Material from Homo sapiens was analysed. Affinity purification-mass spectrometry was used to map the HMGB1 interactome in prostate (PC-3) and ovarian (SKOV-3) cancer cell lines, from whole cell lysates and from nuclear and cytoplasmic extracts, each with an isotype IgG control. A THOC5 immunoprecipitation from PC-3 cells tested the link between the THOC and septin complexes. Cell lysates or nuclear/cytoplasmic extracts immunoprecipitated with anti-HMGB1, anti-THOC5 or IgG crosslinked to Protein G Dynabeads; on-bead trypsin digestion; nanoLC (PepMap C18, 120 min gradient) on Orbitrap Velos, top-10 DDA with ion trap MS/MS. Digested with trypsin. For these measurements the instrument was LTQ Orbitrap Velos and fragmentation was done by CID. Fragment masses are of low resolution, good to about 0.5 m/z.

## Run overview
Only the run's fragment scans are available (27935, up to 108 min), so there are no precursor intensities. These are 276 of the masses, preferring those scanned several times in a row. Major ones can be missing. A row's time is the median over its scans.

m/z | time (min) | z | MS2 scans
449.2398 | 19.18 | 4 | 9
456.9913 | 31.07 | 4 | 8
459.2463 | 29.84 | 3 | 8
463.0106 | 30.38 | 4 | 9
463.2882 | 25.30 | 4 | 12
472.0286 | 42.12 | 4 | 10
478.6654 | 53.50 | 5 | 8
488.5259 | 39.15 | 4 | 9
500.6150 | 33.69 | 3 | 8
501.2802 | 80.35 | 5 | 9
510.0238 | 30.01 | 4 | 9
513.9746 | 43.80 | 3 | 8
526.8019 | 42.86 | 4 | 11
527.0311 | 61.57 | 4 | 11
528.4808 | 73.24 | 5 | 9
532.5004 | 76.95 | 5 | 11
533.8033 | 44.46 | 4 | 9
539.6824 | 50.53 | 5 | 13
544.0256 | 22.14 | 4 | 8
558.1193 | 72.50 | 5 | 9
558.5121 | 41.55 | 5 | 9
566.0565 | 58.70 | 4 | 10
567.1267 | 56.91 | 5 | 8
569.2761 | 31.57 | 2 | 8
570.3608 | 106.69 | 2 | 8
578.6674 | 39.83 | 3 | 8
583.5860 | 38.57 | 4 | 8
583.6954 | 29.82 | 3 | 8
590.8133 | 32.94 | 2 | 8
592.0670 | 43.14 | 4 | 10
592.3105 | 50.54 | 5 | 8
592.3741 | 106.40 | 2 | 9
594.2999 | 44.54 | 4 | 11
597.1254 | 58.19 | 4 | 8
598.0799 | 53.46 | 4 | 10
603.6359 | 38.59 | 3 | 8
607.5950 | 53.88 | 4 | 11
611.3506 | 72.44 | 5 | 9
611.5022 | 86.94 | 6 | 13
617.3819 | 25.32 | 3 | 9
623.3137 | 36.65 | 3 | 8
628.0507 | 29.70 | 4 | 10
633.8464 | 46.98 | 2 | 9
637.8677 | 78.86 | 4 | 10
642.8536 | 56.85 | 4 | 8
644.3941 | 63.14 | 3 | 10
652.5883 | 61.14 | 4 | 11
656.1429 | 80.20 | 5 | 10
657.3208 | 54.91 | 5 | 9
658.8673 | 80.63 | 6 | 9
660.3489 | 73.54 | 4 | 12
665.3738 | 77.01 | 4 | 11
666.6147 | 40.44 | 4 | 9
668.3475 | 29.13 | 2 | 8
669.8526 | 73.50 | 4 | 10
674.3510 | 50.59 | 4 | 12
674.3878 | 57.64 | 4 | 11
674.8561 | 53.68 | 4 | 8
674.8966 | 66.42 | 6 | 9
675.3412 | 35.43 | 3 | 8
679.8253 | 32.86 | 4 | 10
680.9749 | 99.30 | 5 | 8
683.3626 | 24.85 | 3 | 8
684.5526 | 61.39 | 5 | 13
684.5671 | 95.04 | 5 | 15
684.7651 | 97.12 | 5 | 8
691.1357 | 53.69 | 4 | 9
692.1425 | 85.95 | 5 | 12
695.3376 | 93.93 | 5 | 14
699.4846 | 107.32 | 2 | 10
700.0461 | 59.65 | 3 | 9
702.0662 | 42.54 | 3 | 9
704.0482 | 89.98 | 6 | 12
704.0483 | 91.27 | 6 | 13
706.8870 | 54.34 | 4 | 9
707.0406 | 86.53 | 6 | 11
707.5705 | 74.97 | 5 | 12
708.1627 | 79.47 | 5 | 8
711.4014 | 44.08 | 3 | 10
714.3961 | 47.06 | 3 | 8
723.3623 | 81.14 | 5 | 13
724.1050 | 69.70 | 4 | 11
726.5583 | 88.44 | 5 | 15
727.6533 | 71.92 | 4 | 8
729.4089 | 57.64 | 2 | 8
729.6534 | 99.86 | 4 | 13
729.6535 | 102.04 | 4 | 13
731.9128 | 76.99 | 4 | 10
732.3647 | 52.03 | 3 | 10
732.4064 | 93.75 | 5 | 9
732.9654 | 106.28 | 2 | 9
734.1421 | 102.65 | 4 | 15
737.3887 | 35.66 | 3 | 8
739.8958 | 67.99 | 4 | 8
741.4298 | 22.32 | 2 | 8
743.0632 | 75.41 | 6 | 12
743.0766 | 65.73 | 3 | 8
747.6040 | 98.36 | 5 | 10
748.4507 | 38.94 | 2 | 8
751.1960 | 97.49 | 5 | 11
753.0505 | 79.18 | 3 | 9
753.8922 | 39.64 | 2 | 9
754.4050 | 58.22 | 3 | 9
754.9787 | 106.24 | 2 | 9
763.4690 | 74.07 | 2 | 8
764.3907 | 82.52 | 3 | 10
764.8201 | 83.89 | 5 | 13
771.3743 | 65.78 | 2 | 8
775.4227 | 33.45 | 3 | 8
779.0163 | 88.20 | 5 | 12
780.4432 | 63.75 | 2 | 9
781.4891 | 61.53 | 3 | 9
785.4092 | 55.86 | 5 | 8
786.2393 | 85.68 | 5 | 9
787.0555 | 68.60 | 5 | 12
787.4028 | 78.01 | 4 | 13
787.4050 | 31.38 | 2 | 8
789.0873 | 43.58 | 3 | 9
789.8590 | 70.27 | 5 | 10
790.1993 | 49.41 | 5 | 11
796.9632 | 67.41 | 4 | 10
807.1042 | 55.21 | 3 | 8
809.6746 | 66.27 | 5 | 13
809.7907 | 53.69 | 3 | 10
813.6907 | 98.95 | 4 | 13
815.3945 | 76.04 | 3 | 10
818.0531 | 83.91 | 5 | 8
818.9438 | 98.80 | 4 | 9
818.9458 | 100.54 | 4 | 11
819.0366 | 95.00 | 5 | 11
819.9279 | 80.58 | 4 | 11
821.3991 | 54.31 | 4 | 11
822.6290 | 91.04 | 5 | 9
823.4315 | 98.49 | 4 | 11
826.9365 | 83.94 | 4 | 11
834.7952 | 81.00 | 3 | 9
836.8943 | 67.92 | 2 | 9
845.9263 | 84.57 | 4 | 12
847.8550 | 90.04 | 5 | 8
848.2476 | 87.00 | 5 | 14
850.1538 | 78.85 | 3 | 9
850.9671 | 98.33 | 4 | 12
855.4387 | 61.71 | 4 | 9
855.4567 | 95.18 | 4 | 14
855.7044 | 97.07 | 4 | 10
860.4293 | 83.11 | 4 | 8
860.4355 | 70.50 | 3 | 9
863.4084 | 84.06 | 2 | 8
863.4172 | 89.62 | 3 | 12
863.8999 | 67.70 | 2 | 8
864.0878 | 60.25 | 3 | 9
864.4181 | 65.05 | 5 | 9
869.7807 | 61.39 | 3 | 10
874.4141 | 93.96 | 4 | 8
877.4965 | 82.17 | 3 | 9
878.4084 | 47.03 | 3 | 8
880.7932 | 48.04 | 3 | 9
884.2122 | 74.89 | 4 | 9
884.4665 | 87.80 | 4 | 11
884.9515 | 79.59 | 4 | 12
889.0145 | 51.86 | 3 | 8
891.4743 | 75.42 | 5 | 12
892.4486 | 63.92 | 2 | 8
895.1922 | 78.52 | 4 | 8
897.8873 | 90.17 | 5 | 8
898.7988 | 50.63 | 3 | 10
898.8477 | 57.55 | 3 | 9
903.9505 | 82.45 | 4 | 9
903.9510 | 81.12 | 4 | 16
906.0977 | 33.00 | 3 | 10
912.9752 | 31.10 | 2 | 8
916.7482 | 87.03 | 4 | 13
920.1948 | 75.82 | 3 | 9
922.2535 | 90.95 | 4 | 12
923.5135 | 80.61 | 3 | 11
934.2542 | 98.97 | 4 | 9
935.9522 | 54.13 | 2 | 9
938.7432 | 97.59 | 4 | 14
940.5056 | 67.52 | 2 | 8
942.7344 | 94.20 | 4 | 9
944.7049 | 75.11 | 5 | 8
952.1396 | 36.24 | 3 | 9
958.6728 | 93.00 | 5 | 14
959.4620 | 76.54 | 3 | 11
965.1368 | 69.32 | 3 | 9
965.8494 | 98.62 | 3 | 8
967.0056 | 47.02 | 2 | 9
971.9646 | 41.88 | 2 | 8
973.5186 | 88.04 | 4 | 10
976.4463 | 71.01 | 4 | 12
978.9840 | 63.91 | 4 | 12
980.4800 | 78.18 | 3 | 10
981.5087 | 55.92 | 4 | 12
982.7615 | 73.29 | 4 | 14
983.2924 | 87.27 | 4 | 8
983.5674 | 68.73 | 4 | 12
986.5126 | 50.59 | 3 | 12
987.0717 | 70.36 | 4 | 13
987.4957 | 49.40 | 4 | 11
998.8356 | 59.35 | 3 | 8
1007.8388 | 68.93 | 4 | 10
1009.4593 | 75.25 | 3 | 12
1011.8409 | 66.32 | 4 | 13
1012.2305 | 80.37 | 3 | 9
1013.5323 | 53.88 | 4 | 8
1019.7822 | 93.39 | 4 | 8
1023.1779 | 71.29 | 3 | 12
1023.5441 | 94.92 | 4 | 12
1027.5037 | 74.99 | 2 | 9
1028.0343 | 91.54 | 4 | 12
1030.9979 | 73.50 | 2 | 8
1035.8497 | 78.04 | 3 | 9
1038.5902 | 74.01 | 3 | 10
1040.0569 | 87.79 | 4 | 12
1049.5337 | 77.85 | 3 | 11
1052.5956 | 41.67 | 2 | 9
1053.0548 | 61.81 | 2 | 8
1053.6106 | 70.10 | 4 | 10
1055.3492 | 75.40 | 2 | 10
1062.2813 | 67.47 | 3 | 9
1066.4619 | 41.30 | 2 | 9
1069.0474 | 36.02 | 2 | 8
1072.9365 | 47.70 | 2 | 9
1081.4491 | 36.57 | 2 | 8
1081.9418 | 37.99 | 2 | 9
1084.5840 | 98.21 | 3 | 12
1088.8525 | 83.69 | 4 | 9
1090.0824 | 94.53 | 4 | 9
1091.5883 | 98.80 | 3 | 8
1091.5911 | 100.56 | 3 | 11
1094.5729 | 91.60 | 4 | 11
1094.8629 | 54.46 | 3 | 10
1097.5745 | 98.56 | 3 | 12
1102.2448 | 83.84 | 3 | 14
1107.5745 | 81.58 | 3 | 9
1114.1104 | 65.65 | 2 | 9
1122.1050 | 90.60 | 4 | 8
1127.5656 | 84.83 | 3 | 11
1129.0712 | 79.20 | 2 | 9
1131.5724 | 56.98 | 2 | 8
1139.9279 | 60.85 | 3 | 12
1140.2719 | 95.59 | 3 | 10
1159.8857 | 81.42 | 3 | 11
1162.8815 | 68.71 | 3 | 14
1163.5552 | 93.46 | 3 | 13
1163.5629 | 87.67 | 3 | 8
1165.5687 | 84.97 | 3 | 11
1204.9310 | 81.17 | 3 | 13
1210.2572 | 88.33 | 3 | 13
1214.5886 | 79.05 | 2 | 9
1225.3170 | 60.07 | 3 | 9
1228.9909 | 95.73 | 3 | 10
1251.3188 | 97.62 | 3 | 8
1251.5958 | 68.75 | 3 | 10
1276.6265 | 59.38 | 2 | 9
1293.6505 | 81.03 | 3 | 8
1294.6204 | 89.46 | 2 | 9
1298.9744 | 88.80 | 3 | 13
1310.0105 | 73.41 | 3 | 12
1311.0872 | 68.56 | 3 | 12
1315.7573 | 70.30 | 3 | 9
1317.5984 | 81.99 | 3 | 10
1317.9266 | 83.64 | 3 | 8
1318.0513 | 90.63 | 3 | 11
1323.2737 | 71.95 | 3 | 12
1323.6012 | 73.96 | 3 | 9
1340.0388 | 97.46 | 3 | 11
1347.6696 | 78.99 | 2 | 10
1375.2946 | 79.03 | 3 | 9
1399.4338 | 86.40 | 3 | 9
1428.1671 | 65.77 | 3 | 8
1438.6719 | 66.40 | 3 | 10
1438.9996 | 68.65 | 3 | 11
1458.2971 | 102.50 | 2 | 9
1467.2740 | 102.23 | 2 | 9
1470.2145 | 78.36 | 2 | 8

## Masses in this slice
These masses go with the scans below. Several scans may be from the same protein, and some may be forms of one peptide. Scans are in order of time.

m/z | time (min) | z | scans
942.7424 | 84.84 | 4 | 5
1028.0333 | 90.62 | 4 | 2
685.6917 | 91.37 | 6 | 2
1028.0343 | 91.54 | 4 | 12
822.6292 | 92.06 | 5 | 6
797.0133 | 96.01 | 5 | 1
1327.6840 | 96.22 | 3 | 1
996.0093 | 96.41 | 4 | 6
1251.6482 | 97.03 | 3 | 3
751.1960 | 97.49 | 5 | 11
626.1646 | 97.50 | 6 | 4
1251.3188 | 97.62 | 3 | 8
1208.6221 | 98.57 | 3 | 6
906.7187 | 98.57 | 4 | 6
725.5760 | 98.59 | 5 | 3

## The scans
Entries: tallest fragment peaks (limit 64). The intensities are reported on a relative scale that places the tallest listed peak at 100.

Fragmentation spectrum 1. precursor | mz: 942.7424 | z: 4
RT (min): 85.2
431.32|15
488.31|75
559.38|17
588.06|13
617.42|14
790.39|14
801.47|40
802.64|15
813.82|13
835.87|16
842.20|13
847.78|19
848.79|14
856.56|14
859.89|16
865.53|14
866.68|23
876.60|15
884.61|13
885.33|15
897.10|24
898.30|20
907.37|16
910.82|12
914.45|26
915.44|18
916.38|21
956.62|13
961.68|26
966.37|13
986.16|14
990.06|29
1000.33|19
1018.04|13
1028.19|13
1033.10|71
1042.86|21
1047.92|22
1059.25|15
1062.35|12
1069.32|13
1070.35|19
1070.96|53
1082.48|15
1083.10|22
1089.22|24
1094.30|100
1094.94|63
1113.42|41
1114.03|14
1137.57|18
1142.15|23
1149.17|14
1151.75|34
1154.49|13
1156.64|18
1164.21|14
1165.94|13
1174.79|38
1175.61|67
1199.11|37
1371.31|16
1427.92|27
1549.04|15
Matched peaks: y4 (431.32); y5 (488.31); y6 (559.38); b12(2+) (588.06); y8 (801.47); y8+i (802.64); b17(2+) (876.60); y9 (914.45); y9+i (915.44); b19(2+) (961.68); b28(3+) (990.06); b20(2+) (1018.04); b29(3+) (1033.10); b30(3+) (1070.96); b21(2+) (1082.48); b31(3+) (1094.30); b32(3+) (1113.42); b33(3+) (1151.75); y11 (1156.64); b22(2+) (1164.21); b12 (1174.79); b26(2+) (1371.31); b27(2+) (1427.92); b29(2+) (1549.04)
Match: KGNYAERVGAGAPVYM(ox)AAVLEYLTAEILELAGNAAR - 98%

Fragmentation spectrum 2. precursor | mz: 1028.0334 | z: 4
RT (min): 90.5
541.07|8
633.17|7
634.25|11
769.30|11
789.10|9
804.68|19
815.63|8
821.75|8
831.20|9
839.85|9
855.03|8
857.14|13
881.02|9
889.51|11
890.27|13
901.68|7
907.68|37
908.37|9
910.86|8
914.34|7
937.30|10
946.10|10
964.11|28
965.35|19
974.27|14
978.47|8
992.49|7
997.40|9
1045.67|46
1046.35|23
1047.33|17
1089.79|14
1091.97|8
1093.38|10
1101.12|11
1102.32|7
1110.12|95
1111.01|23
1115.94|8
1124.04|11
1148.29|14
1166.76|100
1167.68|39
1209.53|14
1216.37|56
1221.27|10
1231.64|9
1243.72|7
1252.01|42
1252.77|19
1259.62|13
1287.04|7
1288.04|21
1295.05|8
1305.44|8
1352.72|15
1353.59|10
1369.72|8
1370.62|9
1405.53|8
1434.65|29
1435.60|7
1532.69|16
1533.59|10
Matched peaks: b16(2+) (804.68); b17(2+) (839.85); y16(2+) (857.14); b18(2+) (889.51); y17(2+) (907.68); b19(2+) (946.10); y18(2+) (964.11); y19(2+) (1045.67); b21(2+) (1091.97); y20(2+) (1110.12); y21(2+) (1166.76); y22(2+) (1216.37); y23(2+) (1252.01); y24(2+) (1287.04); y25(2+) (1352.72); b14 (1405.53); y26(2+) (1434.65); y28(2+) (1532.69)
Match: GNYAERVGAGAPVYMAAVLEYLTAEILELAGNAARDNKK - 90%

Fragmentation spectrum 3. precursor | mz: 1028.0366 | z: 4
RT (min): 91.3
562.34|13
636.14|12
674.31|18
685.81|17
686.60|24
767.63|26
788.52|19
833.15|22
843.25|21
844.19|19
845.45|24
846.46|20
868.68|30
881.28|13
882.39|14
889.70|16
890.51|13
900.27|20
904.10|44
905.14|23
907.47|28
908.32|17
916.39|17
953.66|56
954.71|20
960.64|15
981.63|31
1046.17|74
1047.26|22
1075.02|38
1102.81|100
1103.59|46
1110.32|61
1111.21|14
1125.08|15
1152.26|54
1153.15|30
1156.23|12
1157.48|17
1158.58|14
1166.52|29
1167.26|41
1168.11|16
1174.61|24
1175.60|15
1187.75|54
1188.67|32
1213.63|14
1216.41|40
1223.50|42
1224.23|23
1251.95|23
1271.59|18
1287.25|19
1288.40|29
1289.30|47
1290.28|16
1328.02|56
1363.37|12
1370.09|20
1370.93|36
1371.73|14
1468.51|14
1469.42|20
Matched peaks: y6 (674.31); b14(2+) (685.81); b15(2+) (767.63); y7 (788.52); b16(2+) (833.15); y8 (845.45); b17(2+) (868.68); b18(2+) (904.10); y9 (916.39); b19(2+) (953.66); y18(2+) (981.63); y19(2+) (1046.17); b21(2+) (1075.02); y20(2+) (1102.81); y21(2+) (1152.26); b22(2+) (1156.23); y11 (1158.58); b12 (1174.61); b12+i (1175.60); y22(2+) (1187.75); y35(3+) (1216.41); y23(2+) (1223.50); y12 or b13 (1271.59); y38(3+) (1328.02); b26(2+) (1363.37); y25(2+) (1370.09); y27(2+) (1468.51)
Match: KGNYAERVGAGAPVYMAAVLEYLTAEILELAGNAARDNK - 99%

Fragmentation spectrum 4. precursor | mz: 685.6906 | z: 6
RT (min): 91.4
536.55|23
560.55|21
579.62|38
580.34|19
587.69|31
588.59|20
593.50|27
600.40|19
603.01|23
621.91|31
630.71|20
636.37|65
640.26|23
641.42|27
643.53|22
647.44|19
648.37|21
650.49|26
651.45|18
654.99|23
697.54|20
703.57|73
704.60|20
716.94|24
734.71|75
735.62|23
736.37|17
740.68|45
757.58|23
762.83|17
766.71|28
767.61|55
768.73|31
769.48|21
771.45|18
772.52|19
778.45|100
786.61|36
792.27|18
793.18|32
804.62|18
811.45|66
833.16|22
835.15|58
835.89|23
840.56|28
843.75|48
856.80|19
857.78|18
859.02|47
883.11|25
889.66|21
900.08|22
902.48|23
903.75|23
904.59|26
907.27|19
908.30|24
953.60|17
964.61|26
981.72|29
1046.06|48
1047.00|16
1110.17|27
Same neutral mass as scan 3, at another charge and at about the same time. The peaks in common include that scan's b15(2+), b16(2+), b19(2+) and y19(2+).
Matched peaks: b15(2+) (767.61); y15(2+) (793.18); b16(2+) (833.16); b19(2+) (953.60); y19(2+) (1046.06)
Match: KGNYAERVGAGAPVYMAAVLEYLTAEILELAGNAARDNK - 90%

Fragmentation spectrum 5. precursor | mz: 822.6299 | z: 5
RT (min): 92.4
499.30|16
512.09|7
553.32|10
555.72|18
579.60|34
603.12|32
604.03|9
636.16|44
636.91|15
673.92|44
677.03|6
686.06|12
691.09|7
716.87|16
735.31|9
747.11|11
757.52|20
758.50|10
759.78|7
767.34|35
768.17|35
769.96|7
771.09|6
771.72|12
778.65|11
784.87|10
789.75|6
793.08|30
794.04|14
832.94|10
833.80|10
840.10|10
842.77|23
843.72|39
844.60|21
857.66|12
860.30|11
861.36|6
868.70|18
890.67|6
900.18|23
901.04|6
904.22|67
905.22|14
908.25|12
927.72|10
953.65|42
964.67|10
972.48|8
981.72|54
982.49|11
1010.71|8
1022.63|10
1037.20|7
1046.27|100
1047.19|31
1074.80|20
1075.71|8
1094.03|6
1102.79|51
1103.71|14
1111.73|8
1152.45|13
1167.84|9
Same neutral mass as scan 3, at another charge. Shared peaks include scan 3's b15(2+), b16(2+), b18(2+), b19(2+), b21(2+), y20(2+) and y21(2+).
Matched peaks: y11(2+) (579.60); y5 (603.12); y5+i (604.03); y6 or b20(3+) (673.92); b15(2+) (767.34); b16(2+) (832.94); b8-H2O or y17(2+) (900.18); b18(2+) (904.22); b19(2+) (953.65); b10 or y19(2+) (1046.27); b21(2+) (1074.80); y20(2+) (1102.79); y21(2+) (1152.45)
Match: KGNYAERVGAGAPVYMAAVLEYLTAEILELAGNAARDNK - 90%

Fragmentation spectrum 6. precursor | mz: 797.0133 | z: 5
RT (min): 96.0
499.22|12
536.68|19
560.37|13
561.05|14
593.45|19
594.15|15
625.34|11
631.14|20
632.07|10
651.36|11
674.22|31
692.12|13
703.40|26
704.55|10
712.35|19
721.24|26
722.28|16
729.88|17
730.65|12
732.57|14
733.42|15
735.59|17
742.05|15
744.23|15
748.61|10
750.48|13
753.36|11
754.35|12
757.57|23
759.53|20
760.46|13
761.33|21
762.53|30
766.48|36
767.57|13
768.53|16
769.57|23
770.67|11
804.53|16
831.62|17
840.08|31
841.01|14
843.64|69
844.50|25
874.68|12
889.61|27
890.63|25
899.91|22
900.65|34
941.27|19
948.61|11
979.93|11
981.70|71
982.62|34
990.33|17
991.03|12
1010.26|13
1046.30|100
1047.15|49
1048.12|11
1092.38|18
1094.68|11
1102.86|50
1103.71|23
Compared with scan 4, the neutral mass is about 128.07 Da lighter. Shared peaks include scan 4's y19(2+). Moved by the same mass, divided by the ion's charge: scan 4's b15(2+) to 703.40 (b14(2+) here), b19(2+) to 889.61 (b18(2+) here).
Matched peaks: y6 (674.22); b14(2+) (703.40); b16(2+) (804.53); b17(2+) (840.08); y16(2+) (843.64); b18(2+) (889.61); y18(2+) (981.70); y19(2+) (1046.30); y20(2+) (1102.86)
Match: GNYAERVGAGAPVYMAAVLEYLTAEILELAGNAARDNK - 90%

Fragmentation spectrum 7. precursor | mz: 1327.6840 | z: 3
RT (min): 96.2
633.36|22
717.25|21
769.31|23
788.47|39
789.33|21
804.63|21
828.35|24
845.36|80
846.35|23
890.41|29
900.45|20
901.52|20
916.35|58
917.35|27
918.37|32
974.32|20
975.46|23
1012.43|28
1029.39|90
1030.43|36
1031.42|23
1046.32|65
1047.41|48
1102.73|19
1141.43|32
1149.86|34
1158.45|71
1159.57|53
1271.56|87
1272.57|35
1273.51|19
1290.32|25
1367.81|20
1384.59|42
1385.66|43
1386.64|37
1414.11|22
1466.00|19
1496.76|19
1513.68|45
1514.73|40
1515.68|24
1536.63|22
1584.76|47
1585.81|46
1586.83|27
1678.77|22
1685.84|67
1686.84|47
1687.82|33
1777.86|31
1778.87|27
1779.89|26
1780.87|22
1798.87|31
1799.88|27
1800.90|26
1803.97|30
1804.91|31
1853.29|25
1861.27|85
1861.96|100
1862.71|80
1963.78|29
Relative to scan 3, this peptide measures about 128.09 Da lighter. Recurring here: scan 3's y7, y8, y9, y11 and y20(2+). Shifted by that mass, divided by the ion's charge: that scan's b16(2+) to 769.31 (b15(2+) here), b17(2+) to 804.63 (b16(2+) here).
Matched peaks: b15(2+) (769.31); y7 (788.47); y7+i (789.33); b16(2+) (804.63); y8-NH3 (828.35); y8 (845.36); y8+i (846.35); y9 (916.35); y9+i (917.35); b9 (918.37); b10 (975.46); y10-NH3 (1012.43); y10 (1029.39); y10+i (1030.43); b11 or y19(2+) (1046.32); y20(2+) (1102.73); y33(3+) (1149.86); y11 (1158.45); y11+i (1159.57); y12 (1271.56); y12+i (1272.57); y13 (1384.59); y13+i (1385.66); y14-NH3 (1496.76); y14 (1513.68); y14+i (1514.73); b15 (1536.63); y15 (1584.76); y15+i (1585.81); b17 (1678.77); y16 (1685.84); y16+i (1686.84); b18 (1777.86); b18+i (1778.87); y17 (1798.87); y17+i (1799.88); b36(2+) (1861.27)
Match: GNYAERVGAGAPVYMAAVLEYLTAEILELAGNAARDNK - 90%

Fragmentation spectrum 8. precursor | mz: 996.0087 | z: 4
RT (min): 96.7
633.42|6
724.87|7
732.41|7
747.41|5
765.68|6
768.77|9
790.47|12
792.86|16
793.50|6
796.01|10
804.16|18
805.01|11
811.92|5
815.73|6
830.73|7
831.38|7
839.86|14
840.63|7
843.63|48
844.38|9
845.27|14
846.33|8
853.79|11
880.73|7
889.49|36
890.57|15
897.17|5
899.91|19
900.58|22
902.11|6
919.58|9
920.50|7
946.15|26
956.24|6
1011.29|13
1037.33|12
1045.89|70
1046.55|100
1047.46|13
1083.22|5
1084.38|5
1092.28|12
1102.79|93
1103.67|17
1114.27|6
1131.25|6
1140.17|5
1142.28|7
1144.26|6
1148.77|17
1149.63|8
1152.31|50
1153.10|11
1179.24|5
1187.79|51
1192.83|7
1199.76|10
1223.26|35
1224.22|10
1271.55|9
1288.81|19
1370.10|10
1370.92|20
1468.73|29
Same neutral mass as scan 6, in a different charge state. The peaks in common include that scan's b17(2+), b18(2+), y16(2+) and y20(2+).
Matched peaks: y21(3+) or b15(2+) (768.77); b7 (790.47); b17(2+) (839.86); y16(2+) (843.63); y8 (845.27); y8+i (846.33); b18(2+) (889.49); b19(2+) (946.15); y30(3+) or y19(2+) (1045.89); b11 (1046.55); b11+i (1047.46); b21-H2O(2+) (1083.22); b21(2+) (1092.28); y20(2+) (1102.79); b22(2+) (1148.77); y21(2+) (1152.31); y22(2+) (1187.79); y34(3+) (1192.83); y23(2+) (1223.26); y12 (1271.55); y24(2+) (1288.81); y25(2+) (1370.10)
Match: GNYAERVGAGAPVYMAAVLEYLTAEILELAGNAARDNK - 90%

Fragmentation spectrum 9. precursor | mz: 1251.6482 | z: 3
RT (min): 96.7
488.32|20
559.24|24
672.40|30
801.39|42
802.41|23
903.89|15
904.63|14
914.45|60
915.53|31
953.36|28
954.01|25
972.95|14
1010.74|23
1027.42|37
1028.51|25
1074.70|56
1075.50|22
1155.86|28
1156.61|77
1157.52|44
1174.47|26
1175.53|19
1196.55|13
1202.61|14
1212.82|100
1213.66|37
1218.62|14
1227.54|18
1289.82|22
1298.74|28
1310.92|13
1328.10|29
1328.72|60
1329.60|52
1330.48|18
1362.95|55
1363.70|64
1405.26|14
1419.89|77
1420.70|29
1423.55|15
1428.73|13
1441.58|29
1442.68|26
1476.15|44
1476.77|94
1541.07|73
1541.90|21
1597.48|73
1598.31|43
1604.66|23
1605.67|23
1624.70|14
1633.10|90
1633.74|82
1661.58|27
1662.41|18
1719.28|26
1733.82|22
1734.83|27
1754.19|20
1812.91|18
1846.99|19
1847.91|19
Matched peaks: y5 (488.32); y6 (559.24); y7 (672.40); y8 (801.39); y8+i (802.41); b18(2+) (904.63); y9 (914.45); y9+i (915.53); b19(2+) (954.01); b20(2+) (1010.74); y10 (1027.42); y10+i (1028.51); y11 (1156.61); y11+i (1157.52); b23(2+) (1212.82); y12 (1227.54); y24(2+) (1289.82); y13 (1328.72); y13+i (1329.60); b26(2+) (1363.70); b28(2+) (1476.77); b29(2+) (1541.07); b31(2+) (1633.10); b33(2+) (1719.28); y16 (1733.82); y16+i (1734.83); b34(2+) (1754.19); y35(2+) (1812.91); y17 (1846.99); y17+i (1847.91)
Match: KGN(deam)YAERVGAGAPVYMAAVLEYLTAEILELAGNAAR - 45%; KGNYAER(cit)VGAGAPVYMAAVLEYLTAEILELAGNAAR - 35%
Positional isomers that this scan does not fully resolve.

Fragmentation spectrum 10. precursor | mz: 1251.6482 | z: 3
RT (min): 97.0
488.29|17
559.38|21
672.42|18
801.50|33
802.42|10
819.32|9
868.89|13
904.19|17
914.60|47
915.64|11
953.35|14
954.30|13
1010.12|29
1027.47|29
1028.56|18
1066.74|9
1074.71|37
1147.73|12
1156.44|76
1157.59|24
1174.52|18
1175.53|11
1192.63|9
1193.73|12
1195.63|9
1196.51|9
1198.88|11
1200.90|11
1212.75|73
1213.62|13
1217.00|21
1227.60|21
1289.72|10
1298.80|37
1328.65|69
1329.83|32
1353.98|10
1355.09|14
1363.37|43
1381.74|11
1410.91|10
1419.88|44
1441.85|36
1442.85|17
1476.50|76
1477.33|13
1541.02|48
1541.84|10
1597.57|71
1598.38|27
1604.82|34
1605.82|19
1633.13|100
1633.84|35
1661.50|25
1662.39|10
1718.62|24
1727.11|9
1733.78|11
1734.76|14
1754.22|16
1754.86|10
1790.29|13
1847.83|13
Matched peaks: y5 (488.29); y6 (559.38); y7 (672.42); y8 (801.50); y8+i (802.42); b7 (819.32); b17(2+) (868.89); b18(2+) (904.19); y9 (914.60); y9+i (915.64); b19(2+) (953.35); b20(2+) (1010.12); y10 (1027.47); y10+i (1028.56); b21(2+) (1074.71); y11 (1156.44); y11+i (1157.59); b12 (1174.52); b12+i (1175.53); b23(2+) (1212.75); y12 (1227.60); y24(2+) or b25-H2O(2+) (1289.72); b25(2+) (1298.80); y13 (1328.65); y13+i (1329.83); y26(2+) (1353.98); b26(2+) (1363.37); b27-H2O(2+) (1410.91); b27(2+) (1419.88); y14 (1441.85); y14+i (1442.85); b28(2+) (1476.50); b29(2+) (1541.02); b30(2+) (1597.57); y15 (1604.82); y15+i (1605.82); b31(2+) (1633.13); b32(2+) (1661.50); y33(2+) (1727.11); y16 (1733.78); y16+i (1734.76); b34(2+) (1754.22)
Match: KGNYAERVGAGAPVYMAAVLEYLTAEILELAGNAAR selected as M+1 - 45%; KGN(deam)YAERVGAGAPVYMAAVLEYLTAEILELAGNAAR - 15%; KGNYAER(cit)VGAGAPVYMAAVLEYLTAEILELAGNAAR - 5%

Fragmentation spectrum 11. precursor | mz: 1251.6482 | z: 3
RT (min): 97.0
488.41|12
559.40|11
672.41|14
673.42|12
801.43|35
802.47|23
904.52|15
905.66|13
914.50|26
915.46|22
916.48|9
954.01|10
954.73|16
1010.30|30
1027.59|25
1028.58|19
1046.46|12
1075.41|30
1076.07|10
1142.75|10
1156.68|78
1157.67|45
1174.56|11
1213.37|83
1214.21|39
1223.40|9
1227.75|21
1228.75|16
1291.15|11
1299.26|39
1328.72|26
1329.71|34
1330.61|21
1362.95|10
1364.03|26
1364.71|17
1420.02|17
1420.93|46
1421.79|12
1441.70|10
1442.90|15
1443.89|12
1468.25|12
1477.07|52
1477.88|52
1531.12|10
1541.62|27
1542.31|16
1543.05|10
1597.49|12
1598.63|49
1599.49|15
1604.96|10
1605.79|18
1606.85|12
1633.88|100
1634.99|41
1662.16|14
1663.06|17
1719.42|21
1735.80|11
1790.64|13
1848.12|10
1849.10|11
Matched peaks: y5 (488.41); y6 (559.40); y7 (672.41); y8 (801.43); y8+i (802.47); b18(2+) (904.52); y9 (914.50); b19(2+) (954.01); y10 (1027.59); y10+i (1028.58); b21(2+) (1075.41); y11 (1156.68); y11+i (1157.67); b23(2+) (1213.37); y12 (1227.75); y12+i (1228.75); b25(2+) (1299.26); y13 (1328.72); b26(2+) (1364.03); y14 (1441.70); b28-NH3(2+) or b28-H2O(2+) (1468.25); b28(2+) (1477.07); b29(2+) (1541.62); y15 (1604.96); b32(2+) (1662.16)
Match: KGN(deam)YAERVGAGAPVYMAAVLEYLTAEILELAGNAAR - 25%; KGNYAER(cit)VGAGAPVYMAAVLEYLTAEILELAGNAAR - 10%
Positional isomers that this scan does not fully resolve.

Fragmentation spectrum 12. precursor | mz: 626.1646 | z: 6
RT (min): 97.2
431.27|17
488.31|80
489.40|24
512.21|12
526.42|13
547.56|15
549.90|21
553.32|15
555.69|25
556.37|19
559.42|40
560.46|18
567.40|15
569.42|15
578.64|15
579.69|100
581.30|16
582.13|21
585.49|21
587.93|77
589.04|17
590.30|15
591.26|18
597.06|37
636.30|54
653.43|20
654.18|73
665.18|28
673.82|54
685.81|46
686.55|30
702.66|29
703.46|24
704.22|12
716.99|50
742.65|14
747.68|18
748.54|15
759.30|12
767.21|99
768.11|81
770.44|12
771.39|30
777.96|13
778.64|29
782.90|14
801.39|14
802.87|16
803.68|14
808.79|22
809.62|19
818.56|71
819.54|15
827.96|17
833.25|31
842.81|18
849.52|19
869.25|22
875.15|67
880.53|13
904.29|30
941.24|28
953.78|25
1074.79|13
Relative to scan 1, this peptide measures about 16.00 Da lighter. Recurring here: that scan's b12(2+), y4, y5, y6 and y8. Moved by the same mass, divided by the ion's charge: scan 1's b19(2+) to 953.78, b21(2+) to 1074.79.
Matched peaks: y4 (431.27); y5 (488.31); y5+i (489.40); y6 (559.42); y6+i (560.46); b12(2+) (587.93); b13(2+) or b19(3+) (636.30); b20(3+) (673.82); b14(2+) (685.81); b21(3+) (716.99); b22(3+) (771.39); y8 (801.39); b16(2+) (833.25); b18(2+) (904.29); b19(2+) (953.78); b21(2+) (1074.79)
Match: KGNYAERVGAGAPVYMAAVLEYLTAEILELAGNAAR - 99%

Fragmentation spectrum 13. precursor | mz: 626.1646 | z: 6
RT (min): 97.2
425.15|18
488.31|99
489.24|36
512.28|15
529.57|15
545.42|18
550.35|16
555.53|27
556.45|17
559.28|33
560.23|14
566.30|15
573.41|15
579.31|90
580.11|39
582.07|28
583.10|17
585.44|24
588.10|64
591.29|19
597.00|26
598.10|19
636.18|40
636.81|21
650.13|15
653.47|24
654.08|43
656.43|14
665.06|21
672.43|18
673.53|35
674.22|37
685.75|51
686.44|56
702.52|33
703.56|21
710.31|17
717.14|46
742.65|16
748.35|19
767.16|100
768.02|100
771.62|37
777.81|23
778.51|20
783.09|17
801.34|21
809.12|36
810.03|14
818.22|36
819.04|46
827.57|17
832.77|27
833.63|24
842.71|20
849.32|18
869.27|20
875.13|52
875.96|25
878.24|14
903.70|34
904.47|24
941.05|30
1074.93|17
Same precursor as scan 12 and at about the same time. Recurring here: scan 12's b12(2+), b21(2+), y5 and y6.
Matched peaks: y5 (488.31); y5+i (489.24); y6 (559.28); y6+i (560.23); b12(2+) (588.10); b19(3+) or b13(2+) (636.18); y13(2+) (665.06); y7 (672.43); y8 or b7-H2O (801.34); b21(2+) (1074.93)
Match: KGNYAERVGAGAPVYMAAVLEYLTAEILELAGNAAR - 90%

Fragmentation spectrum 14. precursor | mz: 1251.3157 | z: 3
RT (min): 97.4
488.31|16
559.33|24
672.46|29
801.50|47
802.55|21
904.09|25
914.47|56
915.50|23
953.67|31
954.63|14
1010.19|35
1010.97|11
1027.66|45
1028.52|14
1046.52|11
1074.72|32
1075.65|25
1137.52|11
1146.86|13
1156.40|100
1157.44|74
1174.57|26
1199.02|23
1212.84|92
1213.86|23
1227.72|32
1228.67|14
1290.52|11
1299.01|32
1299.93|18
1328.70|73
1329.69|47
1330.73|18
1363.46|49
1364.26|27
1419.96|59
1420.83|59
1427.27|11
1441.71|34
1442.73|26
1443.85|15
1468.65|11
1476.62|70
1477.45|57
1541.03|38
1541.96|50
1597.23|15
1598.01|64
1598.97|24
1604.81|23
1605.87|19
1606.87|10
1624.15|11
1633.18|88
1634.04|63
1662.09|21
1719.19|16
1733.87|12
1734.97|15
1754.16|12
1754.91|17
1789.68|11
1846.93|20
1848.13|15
Same neutral mass as scan 12, in a different charge state and at about the same time. Recurring here: scan 12's b18(2+), b19(2+), b21(2+), y5, y6 and y8.
Matched peaks: y5 (488.31); y6 (559.33); y7 (672.46); y8 (801.50); y8+i (802.55); b18(2+) (904.09); y9 (914.47); y9+i (915.50); b19(2+) (953.67); b20(2+) (1010.19); y10 (1027.66); b10 (1046.52); b21(2+) (1074.72); b22(2+) or y11 (1156.40); b12 (1174.57); b23(2+) (1212.84); y12 (1227.72); y12+i (1228.67); b25(2+) (1299.01); y13 (1328.70); y13+i (1329.69); b26(2+) (1363.46); b27(2+) (1419.96); y14 (1441.71); y14+i (1442.73); b28(2+) (1476.62); b29(2+) (1541.03); b30(2+) (1597.23); y15 (1604.81); y15+i (1605.87); b31-H2O(2+) (1624.15); b31(2+) (1633.18); y16 (1733.87); y16+i (1734.97); b34(2+) (1754.16); b35(2+) (1789.68); y17 (1846.93); y17+i (1848.13)
Match: KGNYAERVGAGAPVYMAAVLEYLTAEILELAGNAAR - 99%

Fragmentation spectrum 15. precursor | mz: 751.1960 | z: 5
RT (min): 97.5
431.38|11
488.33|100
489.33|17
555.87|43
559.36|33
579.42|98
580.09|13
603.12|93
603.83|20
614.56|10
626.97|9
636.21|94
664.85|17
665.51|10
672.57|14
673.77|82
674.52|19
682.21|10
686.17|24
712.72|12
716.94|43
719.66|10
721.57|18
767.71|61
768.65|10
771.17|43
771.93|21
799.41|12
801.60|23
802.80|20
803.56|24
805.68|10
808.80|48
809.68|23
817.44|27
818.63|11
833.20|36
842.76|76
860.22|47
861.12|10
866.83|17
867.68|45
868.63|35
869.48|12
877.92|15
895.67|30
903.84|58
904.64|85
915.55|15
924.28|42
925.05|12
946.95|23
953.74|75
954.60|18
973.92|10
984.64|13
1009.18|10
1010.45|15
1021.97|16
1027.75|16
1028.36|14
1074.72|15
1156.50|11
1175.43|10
Same neutral mass as scan 12, in a different charge state and at about the same time. Recurring here: scan 12's b20(3+), b21(2+), b21(3+), b22(3+), y4, y5, y6 and y8.
Matched peaks: y4 (431.38); y5 (488.33); y5+i (489.33); y6 (559.36); b18(3+) (603.12); y12(2+) (614.56); b19(3+) or b13(2+) (636.21); y7 (672.57); b20(3+) (673.77); b21(3+) (716.94); y14(2+) (721.57); b15(2+) (767.71); b22(3+) (771.17); y8 (801.60); b23(3+) (808.80); b16(2+) (833.20); b24(3+) (842.76); y16(2+) (867.68); b18(2+) (903.84); y17(2+) (924.28); b19(2+) (953.74); y18(2+) (973.92); y19(2+) (1009.18); b20(2+) or y10-NH3 (1010.45); y10 or b29(3+) (1027.75); b21(2+) (1074.72)
Match: KGNYAERVGAGAPVYMAAVLEYLTAEILELAGNAAR - 99%

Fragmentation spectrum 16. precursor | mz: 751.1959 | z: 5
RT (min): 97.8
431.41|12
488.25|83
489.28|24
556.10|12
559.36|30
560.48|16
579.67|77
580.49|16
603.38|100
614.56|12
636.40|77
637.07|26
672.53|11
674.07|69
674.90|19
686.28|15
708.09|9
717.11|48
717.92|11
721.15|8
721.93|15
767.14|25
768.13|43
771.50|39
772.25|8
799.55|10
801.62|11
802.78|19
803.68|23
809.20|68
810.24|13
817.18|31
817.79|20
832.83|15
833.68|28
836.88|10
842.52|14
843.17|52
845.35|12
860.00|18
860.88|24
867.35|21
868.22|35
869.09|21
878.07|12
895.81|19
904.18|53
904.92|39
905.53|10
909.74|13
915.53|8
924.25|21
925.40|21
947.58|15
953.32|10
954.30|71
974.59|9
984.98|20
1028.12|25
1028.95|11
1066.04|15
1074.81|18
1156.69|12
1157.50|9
The same precursor as scan 15 and at about the same time. The peaks in common include that scan's b20(3+), b21(2+), y4, y5, y6, y7, y8 and y12(2+).
Matched peaks: y4 (431.41); y5 (488.25); y5+i (489.28); y6 (559.36); y12(2+) (614.56); b13(2+) or b19(3+) (636.40); y7 (672.53); b20(3+) (674.07); y8 (801.62); b18(2+) (904.18); b21(2+) (1074.81); y11 (1156.69); y11+i (1157.50)
Match: KGNYAERVGAGAPVYMAAVLEYLTAEILELAGNAAR - 99%

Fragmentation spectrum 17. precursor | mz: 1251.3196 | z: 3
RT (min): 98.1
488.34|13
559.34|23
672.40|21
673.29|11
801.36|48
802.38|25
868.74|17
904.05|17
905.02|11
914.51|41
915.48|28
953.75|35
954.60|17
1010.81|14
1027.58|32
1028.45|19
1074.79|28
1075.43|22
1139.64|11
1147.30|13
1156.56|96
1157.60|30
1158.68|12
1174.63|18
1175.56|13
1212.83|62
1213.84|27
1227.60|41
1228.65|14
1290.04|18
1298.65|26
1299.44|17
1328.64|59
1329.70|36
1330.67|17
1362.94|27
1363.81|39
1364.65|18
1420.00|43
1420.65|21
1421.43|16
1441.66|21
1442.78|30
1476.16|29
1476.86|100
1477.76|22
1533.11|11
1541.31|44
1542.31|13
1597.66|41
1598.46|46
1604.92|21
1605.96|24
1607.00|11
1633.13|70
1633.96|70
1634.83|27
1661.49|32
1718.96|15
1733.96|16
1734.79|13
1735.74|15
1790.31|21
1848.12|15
The same neutral mass as scan 16, at another charge and at about the same time. The peaks in common include that scan's b18(2+), b21(2+), y6, y7, y8 and y11.
Matched peaks: b9(2+) or y5 (488.34); y6 (559.34); y7 (672.40); y7+i (673.29); y8 (801.36); y8+i (802.38); b18(2+) (904.05); y9 (914.51); y9+i (915.48); b19(2+) (953.75); y10 (1027.58); b21(2+) (1074.79); y11-NH3 (1139.64); y11 (1156.56); y11+i (1157.60); b12 (1174.63); b12+i (1175.56); b23(2+) (1212.83); y12 (1227.60); y12+i (1228.65); b25(2+) (1298.65); y13 (1328.64); y13+i (1329.70); b26(2+) (1362.94); b27(2+) (1420.00); y14 (1441.66); b28(2+) (1476.16); b30(2+) (1597.66); y15 (1604.92); y15+i (1605.96); b31(2+) (1633.13); b32(2+) (1661.49); y16 (1733.96); y16+i (1734.79)
Match: KGNYAERVGAGAPVYMAAVLEYLTAEILELAGNAAR - 90%

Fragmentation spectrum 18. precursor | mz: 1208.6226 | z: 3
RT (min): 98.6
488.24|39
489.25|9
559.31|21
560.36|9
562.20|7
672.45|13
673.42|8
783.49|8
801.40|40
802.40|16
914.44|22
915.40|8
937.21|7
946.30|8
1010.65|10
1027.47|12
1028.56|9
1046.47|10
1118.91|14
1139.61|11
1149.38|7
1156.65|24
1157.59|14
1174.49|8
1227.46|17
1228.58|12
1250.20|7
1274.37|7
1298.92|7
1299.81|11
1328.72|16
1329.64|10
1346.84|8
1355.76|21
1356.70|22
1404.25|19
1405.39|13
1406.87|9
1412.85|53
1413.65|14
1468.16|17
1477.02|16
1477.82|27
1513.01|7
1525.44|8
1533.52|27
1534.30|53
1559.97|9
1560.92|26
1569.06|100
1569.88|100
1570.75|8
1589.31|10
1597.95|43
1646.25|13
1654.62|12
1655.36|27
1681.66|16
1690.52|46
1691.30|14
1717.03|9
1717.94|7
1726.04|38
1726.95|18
Compared with scan 14, the neutral mass is about 128.08 Da lighter. The peaks in common include scan 14's y5, y6, y7, y8, y9, y10 and y13. Shifted by that mass, divided by the ion's charge: scan 14's b12 to 1046.47 (b11 here), b20(2+) to 946.30 (b19(2+) here), b21(2+) to 1010.65 (b20(2+) here), b27(2+) to 1355.76 (b26(2+) here), b29(2+) to 1477.02 (b28(2+) here).
Matched peaks: y5 (488.24); y5+i (489.25); y6 (559.31); y6+i (560.36); y7 (672.45); y8-H2O (783.49); y8 (801.40); y8+i (802.40); y9 (914.44); y9+i (915.40); b19(2+) (946.30); b20(2+) (1010.65); y10 (1027.47); y10+i (1028.56); b11 (1046.47); y11-NH3 or b22-H2O(2+) (1139.61); y11 (1156.65); y11+i (1157.59); y13 (1328.72); y13+i (1329.64); b26-H2O(2+) (1346.84); b26(2+) (1355.76); b28(2+) (1477.02); b29(2+) (1533.52); b30-H2O(2+) (1559.97); b30(2+) (1569.06); b32(2+) (1654.62)
Match: GNYAERVGAGAPVYMAAVLEYLTAEILELAGNAAR - 90%

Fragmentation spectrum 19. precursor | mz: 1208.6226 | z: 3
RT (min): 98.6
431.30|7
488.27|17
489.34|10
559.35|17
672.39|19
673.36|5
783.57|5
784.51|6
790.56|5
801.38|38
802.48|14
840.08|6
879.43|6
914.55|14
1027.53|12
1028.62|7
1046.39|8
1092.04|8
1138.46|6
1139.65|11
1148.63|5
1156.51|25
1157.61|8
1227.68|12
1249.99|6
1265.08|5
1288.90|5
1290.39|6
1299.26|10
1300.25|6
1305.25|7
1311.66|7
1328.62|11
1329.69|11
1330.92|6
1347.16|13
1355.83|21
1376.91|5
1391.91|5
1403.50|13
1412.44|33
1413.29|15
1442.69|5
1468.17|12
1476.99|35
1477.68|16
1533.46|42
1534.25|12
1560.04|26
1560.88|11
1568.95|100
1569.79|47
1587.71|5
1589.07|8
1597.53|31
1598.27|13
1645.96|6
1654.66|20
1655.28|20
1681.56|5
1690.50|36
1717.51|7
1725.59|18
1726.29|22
The same precursor as scan 18 and at about the same time. Recurring here: scan 18's y5, y6, y7, y8, y9, y10, y11 and y13.
Matched peaks: y4 (431.30); y5 (488.27); y6 (559.35); y7 (672.39); y8-H2O (783.57); b7 (790.56); y8 (801.38); y8+i (802.48); b17(2+) (840.08); y9 (914.55); y10 (1027.53); y10+i (1028.62); b11 (1046.39); b21(2+) (1092.04); y11-NH3 or b22-H2O(2+) (1139.65); b22(2+) (1148.63); y11 (1156.51); y11+i (1157.61); y12 (1227.68); b25(2+) (1299.26); y13-NH3 (1311.66); y13 (1328.62); y13+i (1329.69); b26-NH3(2+) or b26-H2O(2+) (1347.16); b26(2+) (1355.83); b27-H2O(2+) (1403.50); b27(2+) (1412.44); b28-H2O(2+) or b28-NH3(2+) (1468.17); b28(2+) (1476.99); b29(2+) (1533.46); b30-H2O(2+) (1560.04); b30(2+) (1568.95); b31(2+) (1597.53); b32(2+) (1654.66); b34(2+) (1725.59)
Match: GNYAERVGAGAPVYMAAVLEYLTAEILELAGNAAR - 99%

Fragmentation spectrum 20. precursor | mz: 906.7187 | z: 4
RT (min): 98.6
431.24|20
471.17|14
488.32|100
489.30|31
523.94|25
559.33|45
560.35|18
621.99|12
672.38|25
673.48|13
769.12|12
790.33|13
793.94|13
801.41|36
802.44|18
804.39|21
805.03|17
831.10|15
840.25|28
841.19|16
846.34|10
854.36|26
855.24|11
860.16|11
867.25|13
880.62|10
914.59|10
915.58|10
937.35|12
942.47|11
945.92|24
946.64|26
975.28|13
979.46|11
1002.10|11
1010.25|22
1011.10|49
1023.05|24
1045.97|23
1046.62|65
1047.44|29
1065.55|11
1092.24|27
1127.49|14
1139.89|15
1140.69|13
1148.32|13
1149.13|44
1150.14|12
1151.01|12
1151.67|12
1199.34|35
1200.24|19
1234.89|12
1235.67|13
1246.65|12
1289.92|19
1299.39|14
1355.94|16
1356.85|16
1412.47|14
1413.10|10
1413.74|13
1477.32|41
Same neutral mass as scan 18, at another charge and at about the same time. Recurring here: that scan's b11, b19(2+), b26(2+), y5, y6, y7, y8 and y9.
Matched peaks: y4 (431.24); y5 (488.32); y5+i (489.30); b11(2+) (523.94); y6 (559.33); y6+i (560.35); b13(2+) (621.99); y7 (672.38); y7+i (673.48); b15(2+) (769.12); b7 (790.33); y8 (801.41); y8+i (802.44); b16(2+) (804.39); b17-H2O(2+) (831.10); b17(2+) (840.25); b18-H2O(2+) (880.62); y9 (914.59); b19(2+) (945.92); b11 (1046.62); b11+i (1047.44); b21(2+) (1092.24); b23(2+) (1199.34); b24(2+) (1234.89); y24(2+) (1289.92); b25(2+) (1299.39); b26(2+) (1355.94); b27(2+) (1412.47)
Match: GNYAERVGAGAPVYMAAVLEYLTAEILELAGNAAR - 99%

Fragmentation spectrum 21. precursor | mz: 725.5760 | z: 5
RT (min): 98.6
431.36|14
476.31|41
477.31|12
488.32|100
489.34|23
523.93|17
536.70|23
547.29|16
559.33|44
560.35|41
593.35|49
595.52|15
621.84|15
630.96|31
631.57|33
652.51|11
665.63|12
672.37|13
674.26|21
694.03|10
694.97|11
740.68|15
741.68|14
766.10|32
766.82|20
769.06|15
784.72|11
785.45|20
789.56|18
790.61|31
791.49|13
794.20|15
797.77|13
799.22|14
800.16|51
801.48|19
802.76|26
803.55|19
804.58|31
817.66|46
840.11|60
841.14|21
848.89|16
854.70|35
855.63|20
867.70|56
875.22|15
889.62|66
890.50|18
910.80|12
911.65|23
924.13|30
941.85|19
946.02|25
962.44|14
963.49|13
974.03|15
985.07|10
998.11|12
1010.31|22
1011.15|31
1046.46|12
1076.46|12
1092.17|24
Same neutral mass as scan 20, at another charge and at about the same time. The peaks in common include scan 20's b17(2+), b19(2+), b21(2+), y4, y5, y6, y7 and y8.
Matched peaks: y4 (431.36); y5 (488.32); y5+i (489.34); b11(2+) (523.93); y6 (559.33); b13(2+) (621.84); y7 (672.37); b15(2+) (769.06); b7 (790.61); b7+i (791.49); y8 (801.48); b16(2+) (804.58); b17(2+) (840.11); y16(2+) (867.70); b18(2+) (889.62); y17(2+) (924.13); b19(2+) (946.02); b11 (1046.46); b21(2+) (1092.17)
Match: GNYAERVGAGAPVYMAAVLEYLTAEILELAGNAAR - 90%

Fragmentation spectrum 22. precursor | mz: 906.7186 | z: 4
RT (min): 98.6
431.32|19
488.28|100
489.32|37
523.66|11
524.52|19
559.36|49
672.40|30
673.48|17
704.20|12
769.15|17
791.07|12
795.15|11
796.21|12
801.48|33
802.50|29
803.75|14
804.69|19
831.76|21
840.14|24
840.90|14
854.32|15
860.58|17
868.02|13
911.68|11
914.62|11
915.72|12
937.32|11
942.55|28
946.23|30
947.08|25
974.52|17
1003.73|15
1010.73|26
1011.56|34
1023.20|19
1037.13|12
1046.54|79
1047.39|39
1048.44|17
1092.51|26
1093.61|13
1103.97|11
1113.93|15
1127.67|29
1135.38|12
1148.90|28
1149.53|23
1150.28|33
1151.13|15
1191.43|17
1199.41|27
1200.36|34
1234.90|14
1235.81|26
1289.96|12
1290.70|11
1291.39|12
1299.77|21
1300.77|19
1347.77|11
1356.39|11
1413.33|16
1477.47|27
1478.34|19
Same precursor as scan 20 and at about the same time. Recurring here: scan 20's b24(2+), y4, y5, y6, y7, y8, y9 and y24(2+).
Matched peaks: y4 (431.32); y5 (488.28); y5+i (489.32); y6 (559.36); y7 (672.40); y7+i (673.48); b15(2+) (769.15); y8 (801.48); b16(2+) (804.69); b17(2+) (840.14); y9 (914.62); b19(2+) (946.23); b20(2+) (1010.73); b11 (1046.54); b11+i (1047.39); b22(2+) (1148.90); b23(2+) (1199.41); b24(2+) (1234.90); y24(2+) (1289.96)
Match: GNYAERVGAGAPVYMAAVLEYLTAEILELAGNAAR - 99%

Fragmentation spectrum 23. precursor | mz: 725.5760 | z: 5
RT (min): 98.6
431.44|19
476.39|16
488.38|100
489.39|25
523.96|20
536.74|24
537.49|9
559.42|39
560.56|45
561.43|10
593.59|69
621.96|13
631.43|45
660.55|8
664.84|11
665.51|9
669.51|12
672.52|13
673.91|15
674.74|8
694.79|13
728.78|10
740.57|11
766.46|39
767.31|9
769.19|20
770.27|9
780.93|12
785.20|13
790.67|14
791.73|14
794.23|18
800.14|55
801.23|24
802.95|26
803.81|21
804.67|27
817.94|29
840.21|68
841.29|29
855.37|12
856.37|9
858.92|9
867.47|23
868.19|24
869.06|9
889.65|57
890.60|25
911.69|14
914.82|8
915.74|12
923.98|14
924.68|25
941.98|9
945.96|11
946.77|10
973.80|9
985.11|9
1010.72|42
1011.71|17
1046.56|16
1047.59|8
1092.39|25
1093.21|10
The same precursor as scan 21 and at about the same time. Shared peaks include scan 21's b16(2+), b17(2+), b18(2+), b21(2+), y4, y5, y6 and y7.
Matched peaks: y4 (431.44); y5 (488.38); y5+i (489.39); b11(2+) (523.96); y6 (559.42); b13(2+) (621.96); y7 (672.52); b15(2+) (769.19); b16(2+) (804.67); b17(2+) (840.21); b18(2+) (889.65); y18(2+) (973.80); b20(2+) (1010.72); b11 (1046.56); b11+i (1047.59); b21(2+) (1092.39)
Match: GNYAERVGAGAPVYMAAVLEYLTAEILELAGNAAR - 99%

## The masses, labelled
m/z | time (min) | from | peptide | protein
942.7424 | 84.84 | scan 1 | KGNYAERVGAGAPVYM(ox)AAVLEYLTAEILELAGNAAR | H2AC18 (or a close relative)
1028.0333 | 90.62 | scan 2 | GNYAERVGAGAPVYMAAVLEYLTAEILELAGNAARDNKK | H2AC18 (or a close relative)
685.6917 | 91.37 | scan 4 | KGNYAERVGAGAPVYMAAVLEYLTAEILELAGNAARDNK | H2AC18 (or a close relative)
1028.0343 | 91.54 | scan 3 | KGNYAERVGAGAPVYMAAVLEYLTAEILELAGNAARDNK | H2AC18 (or a close relative)
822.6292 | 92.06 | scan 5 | KGNYAERVGAGAPVYMAAVLEYLTAEILELAGNAARDNK | H2AC18 (or a close relative)
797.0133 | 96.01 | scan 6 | GNYAERVGAGAPVYMAAVLEYLTAEILELAGNAARDNK | H2AC18 (or a close relative)
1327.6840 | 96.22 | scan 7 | GNYAERVGAGAPVYMAAVLEYLTAEILELAGNAARDNK | H2AC18 (or a close relative)
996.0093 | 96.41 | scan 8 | GNYAERVGAGAPVYMAAVLEYLTAEILELAGNAARDNK | H2AC18 (or a close relative)
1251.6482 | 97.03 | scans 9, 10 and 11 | KGNYAERVGAGAPVYMAAVLEYLTAEILELAGNAAR selected as M+1 (only a guess) | H2AC18 (or a close relative), if the peptide is right
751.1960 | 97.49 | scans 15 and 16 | KGNYAERVGAGAPVYMAAVLEYLTAEILELAGNAAR | H2AC18 (or a close relative)
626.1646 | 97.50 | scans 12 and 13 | KGNYAERVGAGAPVYMAAVLEYLTAEILELAGNAAR | H2AC18 (or a close relative)
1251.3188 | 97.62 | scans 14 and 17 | KGNYAERVGAGAPVYMAAVLEYLTAEILELAGNAAR | H2AC18 (or a close relative)
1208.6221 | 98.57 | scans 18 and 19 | GNYAERVGAGAPVYMAAVLEYLTAEILELAGNAAR | H2AC18 (or a close relative)
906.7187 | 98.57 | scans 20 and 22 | GNYAERVGAGAPVYMAAVLEYLTAEILELAGNAAR | H2AC18 (or a close relative)
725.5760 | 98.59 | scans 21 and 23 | GNYAERVGAGAPVYMAAVLEYLTAEILELAGNAAR | H2AC18 (or a close relative)

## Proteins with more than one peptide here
- Scans 1, 2, 3, 4, 5, 6, 7, 8, 12, 13, 14, 15, 16, 17, 18, 19, 20, 21, 22 and 23: 5 peptides of Histone H2A type 2-A (H2AC18, Q6FI13). These scans cover residues 37-76 of its 130 residues. Each could also come from a close relative. Scans 9, 10 and 11 may belong here too.